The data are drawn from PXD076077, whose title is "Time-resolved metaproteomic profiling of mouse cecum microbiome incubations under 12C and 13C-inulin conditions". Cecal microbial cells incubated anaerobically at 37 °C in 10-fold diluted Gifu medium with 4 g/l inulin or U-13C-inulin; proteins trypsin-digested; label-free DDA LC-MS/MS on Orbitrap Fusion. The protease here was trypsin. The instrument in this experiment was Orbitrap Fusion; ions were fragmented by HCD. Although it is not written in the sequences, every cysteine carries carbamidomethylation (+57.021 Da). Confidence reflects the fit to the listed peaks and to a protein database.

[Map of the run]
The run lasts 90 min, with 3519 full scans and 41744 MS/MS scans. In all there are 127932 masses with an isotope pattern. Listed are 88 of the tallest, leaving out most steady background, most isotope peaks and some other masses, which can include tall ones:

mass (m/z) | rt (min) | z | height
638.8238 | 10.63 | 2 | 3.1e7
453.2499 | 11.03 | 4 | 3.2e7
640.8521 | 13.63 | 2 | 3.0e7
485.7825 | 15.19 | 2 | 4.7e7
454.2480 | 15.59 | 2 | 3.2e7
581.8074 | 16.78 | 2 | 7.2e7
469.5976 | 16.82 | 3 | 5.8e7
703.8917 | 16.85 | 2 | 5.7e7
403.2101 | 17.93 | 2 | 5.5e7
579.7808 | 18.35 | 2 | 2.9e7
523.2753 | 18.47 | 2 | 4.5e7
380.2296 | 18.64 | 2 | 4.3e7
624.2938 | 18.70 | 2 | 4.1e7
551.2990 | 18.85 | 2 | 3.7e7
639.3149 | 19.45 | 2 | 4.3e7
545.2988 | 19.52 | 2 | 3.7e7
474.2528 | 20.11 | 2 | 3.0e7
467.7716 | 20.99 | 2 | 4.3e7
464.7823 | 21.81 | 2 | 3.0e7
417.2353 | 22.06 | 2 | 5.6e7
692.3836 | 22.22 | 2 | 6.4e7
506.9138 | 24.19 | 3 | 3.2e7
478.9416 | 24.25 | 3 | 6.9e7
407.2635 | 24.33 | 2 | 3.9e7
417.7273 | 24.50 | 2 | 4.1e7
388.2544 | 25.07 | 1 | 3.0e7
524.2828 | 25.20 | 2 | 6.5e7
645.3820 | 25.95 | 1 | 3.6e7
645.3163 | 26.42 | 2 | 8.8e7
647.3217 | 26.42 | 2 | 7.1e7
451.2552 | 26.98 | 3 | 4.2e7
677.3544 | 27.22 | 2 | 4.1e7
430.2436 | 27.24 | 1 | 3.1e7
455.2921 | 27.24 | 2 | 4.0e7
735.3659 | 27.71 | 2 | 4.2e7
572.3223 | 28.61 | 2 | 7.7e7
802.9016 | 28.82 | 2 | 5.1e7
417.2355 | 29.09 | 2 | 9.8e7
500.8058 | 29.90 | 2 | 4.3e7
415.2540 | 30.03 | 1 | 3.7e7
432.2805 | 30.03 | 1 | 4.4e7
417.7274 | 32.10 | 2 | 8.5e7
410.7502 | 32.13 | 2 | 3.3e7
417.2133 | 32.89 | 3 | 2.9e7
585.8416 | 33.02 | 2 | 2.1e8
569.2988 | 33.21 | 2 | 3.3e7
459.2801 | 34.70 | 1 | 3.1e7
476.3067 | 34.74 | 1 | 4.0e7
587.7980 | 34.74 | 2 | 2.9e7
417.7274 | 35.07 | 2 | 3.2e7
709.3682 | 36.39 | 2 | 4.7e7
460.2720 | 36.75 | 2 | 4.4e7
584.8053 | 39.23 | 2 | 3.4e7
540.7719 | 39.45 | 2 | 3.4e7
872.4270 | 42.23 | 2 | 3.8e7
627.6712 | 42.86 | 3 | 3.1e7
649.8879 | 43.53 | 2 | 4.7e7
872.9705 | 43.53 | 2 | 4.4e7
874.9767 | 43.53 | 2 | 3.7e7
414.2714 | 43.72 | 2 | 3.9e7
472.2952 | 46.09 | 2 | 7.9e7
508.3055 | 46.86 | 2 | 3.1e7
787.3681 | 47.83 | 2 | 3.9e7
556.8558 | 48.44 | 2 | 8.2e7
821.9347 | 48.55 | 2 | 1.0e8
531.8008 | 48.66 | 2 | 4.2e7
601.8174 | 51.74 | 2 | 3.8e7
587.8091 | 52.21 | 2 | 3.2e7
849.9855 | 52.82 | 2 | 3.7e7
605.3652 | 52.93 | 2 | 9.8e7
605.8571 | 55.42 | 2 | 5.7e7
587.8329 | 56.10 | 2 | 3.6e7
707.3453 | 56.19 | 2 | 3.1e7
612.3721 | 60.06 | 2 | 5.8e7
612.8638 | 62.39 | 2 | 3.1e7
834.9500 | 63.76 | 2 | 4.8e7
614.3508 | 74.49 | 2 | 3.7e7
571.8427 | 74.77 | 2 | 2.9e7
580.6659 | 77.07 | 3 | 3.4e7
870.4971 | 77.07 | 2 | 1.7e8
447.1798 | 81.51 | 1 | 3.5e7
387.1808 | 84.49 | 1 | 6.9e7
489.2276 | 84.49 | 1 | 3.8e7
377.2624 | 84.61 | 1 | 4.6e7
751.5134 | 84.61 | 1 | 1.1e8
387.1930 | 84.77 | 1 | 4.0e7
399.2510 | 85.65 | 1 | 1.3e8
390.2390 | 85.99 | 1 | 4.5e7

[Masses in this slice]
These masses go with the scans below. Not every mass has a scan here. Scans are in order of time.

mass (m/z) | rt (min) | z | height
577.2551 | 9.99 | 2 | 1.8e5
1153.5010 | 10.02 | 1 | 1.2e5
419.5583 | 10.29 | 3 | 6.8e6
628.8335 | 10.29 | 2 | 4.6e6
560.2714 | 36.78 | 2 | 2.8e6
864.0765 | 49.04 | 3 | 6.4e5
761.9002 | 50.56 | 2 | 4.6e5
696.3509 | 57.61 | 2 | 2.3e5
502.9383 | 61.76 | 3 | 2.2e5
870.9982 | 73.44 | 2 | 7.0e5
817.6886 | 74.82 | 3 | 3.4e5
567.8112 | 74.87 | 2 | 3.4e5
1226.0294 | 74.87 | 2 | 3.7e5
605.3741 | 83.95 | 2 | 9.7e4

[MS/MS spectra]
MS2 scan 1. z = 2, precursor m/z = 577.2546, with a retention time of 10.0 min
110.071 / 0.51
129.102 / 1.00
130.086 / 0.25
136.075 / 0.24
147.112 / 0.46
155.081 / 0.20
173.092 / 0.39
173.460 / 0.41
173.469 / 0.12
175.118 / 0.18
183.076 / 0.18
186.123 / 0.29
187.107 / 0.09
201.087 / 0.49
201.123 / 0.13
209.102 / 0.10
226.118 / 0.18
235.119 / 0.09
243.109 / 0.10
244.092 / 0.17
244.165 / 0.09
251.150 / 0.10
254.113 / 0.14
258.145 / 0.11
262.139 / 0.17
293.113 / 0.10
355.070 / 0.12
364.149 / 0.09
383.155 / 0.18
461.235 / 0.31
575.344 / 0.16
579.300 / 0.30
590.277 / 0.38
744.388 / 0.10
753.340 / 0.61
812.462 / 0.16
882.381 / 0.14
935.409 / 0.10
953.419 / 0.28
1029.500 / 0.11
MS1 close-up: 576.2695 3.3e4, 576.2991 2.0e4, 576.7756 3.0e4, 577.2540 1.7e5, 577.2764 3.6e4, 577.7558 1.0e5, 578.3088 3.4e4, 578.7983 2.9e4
Likeliest peptide: EAAEYEAQDK (confidence 99%)
Fragment annotation:
129.102: y1-H2O
130.086: y1-NH3
136.075: immonium Y
147.112: y1
173.092: a2
183.076: b2-H2O
201.087: b2
244.092: int. QD
254.113: b3-H2O
262.139: y2
293.113: int. EY
364.149: int. AEY
383.155: b4-H2O
461.235: y4
590.277: y5
753.340: y6
882.381: y7
935.409: y8-H2O
953.419: y8

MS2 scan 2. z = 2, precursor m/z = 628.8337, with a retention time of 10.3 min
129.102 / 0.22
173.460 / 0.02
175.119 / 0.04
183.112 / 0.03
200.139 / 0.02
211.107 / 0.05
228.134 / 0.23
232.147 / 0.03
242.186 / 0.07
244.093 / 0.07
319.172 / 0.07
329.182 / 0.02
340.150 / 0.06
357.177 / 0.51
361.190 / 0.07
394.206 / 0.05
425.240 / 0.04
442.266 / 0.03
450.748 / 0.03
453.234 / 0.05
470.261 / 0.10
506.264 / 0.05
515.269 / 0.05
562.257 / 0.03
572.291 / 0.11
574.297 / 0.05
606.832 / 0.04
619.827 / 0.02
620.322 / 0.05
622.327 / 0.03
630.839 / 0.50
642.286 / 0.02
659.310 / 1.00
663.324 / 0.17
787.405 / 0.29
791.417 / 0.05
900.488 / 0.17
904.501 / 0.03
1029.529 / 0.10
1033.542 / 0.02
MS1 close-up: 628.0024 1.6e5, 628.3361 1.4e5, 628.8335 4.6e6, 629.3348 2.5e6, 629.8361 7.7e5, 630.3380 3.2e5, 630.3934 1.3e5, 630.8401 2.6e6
Likeliest peptide: LNELKPNEGSR (confidence 99%)
Fragment annotation:
175.119: y1
200.139: a2
211.107: b2-NH3
228.134: b2
242.186: int. LK
244.093: int. NE
319.172: y3
329.182: a3
340.150: b3-NH3
357.177: b3
394.206: y7++
442.266: a4
450.748: y8++
453.234: b4-NH3
470.261: b4
506.264: y9-H2O++
515.269: y9++
562.257: y5
572.291: y10++
619.827: prec-H2O++
620.322: prec-NH3++
642.286: y6-NH3
659.310: y6
787.405: y7
900.488: y8
1029.529: y9

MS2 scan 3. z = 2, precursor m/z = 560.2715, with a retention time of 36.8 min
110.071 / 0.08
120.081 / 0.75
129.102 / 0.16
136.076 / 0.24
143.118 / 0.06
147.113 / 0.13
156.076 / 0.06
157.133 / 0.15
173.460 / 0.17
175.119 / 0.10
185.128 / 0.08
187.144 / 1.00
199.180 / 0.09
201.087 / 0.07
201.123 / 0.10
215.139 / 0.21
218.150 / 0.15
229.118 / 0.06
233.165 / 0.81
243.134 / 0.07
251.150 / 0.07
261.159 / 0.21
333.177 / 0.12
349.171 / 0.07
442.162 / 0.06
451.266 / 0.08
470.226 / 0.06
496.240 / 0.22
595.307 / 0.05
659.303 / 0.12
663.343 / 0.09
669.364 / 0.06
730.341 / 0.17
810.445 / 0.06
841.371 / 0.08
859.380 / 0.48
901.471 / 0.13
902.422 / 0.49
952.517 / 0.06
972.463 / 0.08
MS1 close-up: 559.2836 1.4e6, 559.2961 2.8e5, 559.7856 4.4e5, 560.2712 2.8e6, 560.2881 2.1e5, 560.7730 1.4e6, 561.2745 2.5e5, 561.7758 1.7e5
Likeliest peptide: no peptide assigned

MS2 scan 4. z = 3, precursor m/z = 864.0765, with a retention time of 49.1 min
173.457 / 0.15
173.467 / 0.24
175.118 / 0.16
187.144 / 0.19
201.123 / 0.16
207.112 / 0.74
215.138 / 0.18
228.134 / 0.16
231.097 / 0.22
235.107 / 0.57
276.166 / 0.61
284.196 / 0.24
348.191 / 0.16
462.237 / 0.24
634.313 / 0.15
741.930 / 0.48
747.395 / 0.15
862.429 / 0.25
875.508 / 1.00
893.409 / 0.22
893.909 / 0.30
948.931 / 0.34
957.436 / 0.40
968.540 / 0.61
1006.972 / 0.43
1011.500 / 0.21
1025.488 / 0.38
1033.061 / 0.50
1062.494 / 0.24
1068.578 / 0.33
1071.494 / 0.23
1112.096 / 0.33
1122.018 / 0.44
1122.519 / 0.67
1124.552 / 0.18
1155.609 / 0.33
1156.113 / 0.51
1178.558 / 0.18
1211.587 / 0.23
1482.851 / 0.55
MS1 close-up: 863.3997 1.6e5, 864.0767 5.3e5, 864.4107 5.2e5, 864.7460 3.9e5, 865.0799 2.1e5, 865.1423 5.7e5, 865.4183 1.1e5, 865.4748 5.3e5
Likeliest peptide: no confident match

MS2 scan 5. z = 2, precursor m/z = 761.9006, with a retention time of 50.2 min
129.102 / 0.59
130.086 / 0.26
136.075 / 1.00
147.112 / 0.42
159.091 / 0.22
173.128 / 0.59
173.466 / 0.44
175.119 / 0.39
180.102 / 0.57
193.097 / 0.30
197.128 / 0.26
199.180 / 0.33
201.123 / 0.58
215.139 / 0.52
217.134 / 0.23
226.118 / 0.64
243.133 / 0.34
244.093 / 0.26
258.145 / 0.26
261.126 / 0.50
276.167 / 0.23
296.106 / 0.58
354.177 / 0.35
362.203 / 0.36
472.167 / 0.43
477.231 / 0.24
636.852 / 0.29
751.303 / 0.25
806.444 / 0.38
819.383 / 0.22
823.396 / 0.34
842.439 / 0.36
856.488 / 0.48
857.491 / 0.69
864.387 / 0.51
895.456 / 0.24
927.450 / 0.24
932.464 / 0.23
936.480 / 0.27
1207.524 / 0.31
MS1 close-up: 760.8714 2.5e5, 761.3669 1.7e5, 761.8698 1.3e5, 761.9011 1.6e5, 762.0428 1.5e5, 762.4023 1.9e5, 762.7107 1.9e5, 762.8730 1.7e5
Likeliest peptide: YSPQQISAM(+15.99)ILQK (confidence 45%); or YSPQQLSAM(+15.99)ILQK (confidence 45%)
Fragment annotation under the best match:
129.102: y1-H2O
130.086: y1-NH3
136.075: immonium Y
147.112: y1
258.145: y2-NH3
636.852: y11++
806.444: y7

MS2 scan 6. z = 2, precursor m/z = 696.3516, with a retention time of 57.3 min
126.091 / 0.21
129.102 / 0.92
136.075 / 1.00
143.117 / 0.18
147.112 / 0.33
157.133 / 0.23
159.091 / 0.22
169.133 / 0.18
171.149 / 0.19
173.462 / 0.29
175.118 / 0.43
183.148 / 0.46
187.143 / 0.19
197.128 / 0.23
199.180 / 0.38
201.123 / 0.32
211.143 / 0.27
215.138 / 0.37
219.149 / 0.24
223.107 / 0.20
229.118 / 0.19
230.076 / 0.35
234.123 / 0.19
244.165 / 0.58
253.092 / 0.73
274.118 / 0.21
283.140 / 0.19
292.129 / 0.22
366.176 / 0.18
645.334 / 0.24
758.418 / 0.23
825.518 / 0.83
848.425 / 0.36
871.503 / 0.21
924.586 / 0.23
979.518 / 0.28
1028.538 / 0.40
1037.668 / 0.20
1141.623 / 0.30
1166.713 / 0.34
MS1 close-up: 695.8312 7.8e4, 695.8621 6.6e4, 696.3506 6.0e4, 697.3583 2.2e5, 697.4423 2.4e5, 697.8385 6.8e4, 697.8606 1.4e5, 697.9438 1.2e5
Likeliest peptide: DNYQLLAGSWPK (confidence 50%); or DNYQILAGSWPK (confidence 50%)
Fragment annotation under the best match:
129.102: y1-H2O
136.075: immonium Y
147.112: y1
159.091: immonium W
230.076: b2
244.165: y2
645.334: y6
758.418: y7
871.503: y8

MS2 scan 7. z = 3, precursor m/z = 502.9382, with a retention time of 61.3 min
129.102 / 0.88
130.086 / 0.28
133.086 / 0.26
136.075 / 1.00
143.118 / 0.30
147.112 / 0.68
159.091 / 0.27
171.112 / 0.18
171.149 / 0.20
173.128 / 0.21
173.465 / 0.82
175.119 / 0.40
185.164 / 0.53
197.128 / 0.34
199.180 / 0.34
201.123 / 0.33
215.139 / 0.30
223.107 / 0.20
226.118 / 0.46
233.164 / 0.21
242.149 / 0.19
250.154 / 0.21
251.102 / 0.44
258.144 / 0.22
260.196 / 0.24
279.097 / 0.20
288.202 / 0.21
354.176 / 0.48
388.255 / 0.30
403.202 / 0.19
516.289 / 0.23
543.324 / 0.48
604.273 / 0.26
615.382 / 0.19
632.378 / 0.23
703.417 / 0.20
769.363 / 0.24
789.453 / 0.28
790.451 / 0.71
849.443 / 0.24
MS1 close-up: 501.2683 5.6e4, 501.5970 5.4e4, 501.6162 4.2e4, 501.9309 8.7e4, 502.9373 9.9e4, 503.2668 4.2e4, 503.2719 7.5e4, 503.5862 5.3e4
Likeliest peptide: YSPQQISAMILQK (confidence 50%); or YSPQQLSAMILQK (confidence 50%)
Fragment annotation under the best match:
129.102: y1-H2O
130.086: y1-NH3
136.075: immonium Y
147.112: y1
223.107: a2
251.102: b2
258.144: y2-NH3
354.176: int. PQQ
388.255: y3
403.202: int. ISAM
604.273: b5
632.378: y5
703.417: y6
790.451: y7

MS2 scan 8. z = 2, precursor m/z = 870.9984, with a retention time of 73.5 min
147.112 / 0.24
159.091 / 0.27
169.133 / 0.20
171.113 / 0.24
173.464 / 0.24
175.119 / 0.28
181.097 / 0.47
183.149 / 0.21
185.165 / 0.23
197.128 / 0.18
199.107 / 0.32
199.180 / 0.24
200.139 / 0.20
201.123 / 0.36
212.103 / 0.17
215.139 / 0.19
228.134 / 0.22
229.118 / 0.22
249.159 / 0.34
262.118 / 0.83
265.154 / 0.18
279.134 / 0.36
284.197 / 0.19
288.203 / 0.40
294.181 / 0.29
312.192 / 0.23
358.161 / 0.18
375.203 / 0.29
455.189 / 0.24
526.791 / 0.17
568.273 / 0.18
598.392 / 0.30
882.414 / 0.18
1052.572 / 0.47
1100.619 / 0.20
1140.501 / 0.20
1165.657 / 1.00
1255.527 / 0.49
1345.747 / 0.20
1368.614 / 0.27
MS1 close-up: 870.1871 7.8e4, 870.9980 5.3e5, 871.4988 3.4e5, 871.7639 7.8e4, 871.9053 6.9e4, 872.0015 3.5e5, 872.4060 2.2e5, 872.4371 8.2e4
Likeliest peptide: KVVISAPAGNDLPTIVF (confidence 80%)
Fragment annotation:
265.154: y2
526.791: b11++
598.392: b6
1052.572: b11
1165.657: b12
1345.747: b14-H2O

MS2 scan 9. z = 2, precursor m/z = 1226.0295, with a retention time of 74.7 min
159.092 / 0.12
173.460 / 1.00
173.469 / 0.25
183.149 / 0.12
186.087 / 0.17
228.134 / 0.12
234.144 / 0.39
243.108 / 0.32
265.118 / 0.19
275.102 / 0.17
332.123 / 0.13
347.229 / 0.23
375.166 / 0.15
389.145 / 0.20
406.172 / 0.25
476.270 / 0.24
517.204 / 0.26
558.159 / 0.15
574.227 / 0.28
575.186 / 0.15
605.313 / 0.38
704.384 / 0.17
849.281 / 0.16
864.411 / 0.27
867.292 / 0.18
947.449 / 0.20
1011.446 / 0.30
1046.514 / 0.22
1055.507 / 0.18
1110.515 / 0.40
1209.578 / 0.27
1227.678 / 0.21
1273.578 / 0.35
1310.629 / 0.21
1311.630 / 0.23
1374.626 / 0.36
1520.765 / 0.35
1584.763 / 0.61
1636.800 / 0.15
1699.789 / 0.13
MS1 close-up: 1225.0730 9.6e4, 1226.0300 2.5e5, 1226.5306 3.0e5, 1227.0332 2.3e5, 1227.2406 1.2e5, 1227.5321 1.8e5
Likeliest peptide: EYGGQGCDPLTYVM(+15.99)CVEELSK (confidence 99%)
Fragment annotation:
186.087: int. GQ
234.144: y2
243.108: int. GGQ
265.118: a2
275.102: b2-H2O
332.123: b3-H2O
347.229: y3
389.145: b4-H2O
406.172: int. YGGQ
476.270: y4
517.204: b5-H2O
574.227: b6-H2O
605.313: y5
704.384: y6
849.281: b8-H2O
864.411: y7
867.292: b8
947.449: y8-CH4SO
1011.446: y8
1046.514: y9-CH4SO
1110.515: y9
1209.578: y10-CH4SO
1273.578: y10
1310.629: y11-CH4SO
1311.630: y11-CH4SO iso1
1374.626: y11
1520.765: y13-CH4SO
1584.763: y13
1699.789: y14

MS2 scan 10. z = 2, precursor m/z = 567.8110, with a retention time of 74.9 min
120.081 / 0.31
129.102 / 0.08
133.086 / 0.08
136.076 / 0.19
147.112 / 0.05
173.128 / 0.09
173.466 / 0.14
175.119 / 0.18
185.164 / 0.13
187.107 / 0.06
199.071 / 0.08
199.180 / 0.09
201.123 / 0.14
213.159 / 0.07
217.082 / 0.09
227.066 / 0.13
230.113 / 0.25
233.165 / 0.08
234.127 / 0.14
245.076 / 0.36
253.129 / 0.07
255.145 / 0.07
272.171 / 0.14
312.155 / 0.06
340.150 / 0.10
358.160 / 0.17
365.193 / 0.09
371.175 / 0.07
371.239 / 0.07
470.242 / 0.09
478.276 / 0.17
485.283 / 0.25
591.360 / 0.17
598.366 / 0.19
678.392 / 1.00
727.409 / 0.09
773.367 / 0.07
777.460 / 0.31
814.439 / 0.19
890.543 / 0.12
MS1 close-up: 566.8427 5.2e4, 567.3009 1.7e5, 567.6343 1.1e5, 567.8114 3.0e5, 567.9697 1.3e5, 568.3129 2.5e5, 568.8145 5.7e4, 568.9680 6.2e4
Likeliest peptide: EDLVSLLW(+3.99)R (confidence 90%)
Fragment annotation:
173.128: int. SL-CO
175.119: y1
185.164: int. LV-CO
187.107: int. VS
201.123: int. SL
213.159: int. LV
217.082: a2
227.066: b2-H2O
245.076: b2
340.150: b3-H2O
358.160: b3
365.193: y2
478.276: y3
591.360: y4
678.392: y5
777.460: y6
890.543: y7

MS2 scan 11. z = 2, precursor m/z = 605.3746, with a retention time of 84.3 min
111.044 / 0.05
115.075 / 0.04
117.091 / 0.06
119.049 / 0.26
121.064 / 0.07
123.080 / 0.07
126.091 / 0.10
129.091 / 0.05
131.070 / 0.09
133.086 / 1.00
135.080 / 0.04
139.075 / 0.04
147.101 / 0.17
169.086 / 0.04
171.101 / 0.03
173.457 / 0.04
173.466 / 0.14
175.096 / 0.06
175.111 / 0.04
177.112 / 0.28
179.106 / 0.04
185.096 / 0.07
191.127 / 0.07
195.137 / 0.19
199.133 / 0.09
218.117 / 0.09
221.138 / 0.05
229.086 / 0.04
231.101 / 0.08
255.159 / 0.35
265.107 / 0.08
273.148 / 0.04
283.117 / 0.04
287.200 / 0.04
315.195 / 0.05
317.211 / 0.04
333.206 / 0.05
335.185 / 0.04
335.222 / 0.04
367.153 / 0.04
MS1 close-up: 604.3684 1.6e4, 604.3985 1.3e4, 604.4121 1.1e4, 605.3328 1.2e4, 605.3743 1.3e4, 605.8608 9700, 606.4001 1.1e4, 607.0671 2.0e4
Likeliest peptide: unknown

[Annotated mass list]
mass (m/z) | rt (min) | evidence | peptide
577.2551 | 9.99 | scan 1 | EAAEYEAQDK
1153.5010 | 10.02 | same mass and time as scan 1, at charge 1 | EAAEYEAQDK
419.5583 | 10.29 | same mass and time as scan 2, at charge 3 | LNELKPNEGSR
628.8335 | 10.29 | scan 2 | LNELKPNEGSR
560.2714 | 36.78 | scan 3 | unknown
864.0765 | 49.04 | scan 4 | unknown
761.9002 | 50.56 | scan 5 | YSPQQISAM(+15.99)ILQK (I or L uncertain)
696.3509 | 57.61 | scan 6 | DNYQLLAGSWPK (I or L uncertain)
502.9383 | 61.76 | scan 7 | YSPQQISAMILQK (I or L uncertain)
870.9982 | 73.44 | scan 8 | KVVISAPAGNDLPTIVF (uncertain)
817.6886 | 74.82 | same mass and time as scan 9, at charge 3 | EYGGQGCDPLTYVM(+15.99)CVEELSK
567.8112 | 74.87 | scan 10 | EDLVSLLW(+3.99)R
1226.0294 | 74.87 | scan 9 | EYGGQGCDPLTYVM(+15.99)CVEELSK
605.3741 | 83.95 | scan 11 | unknown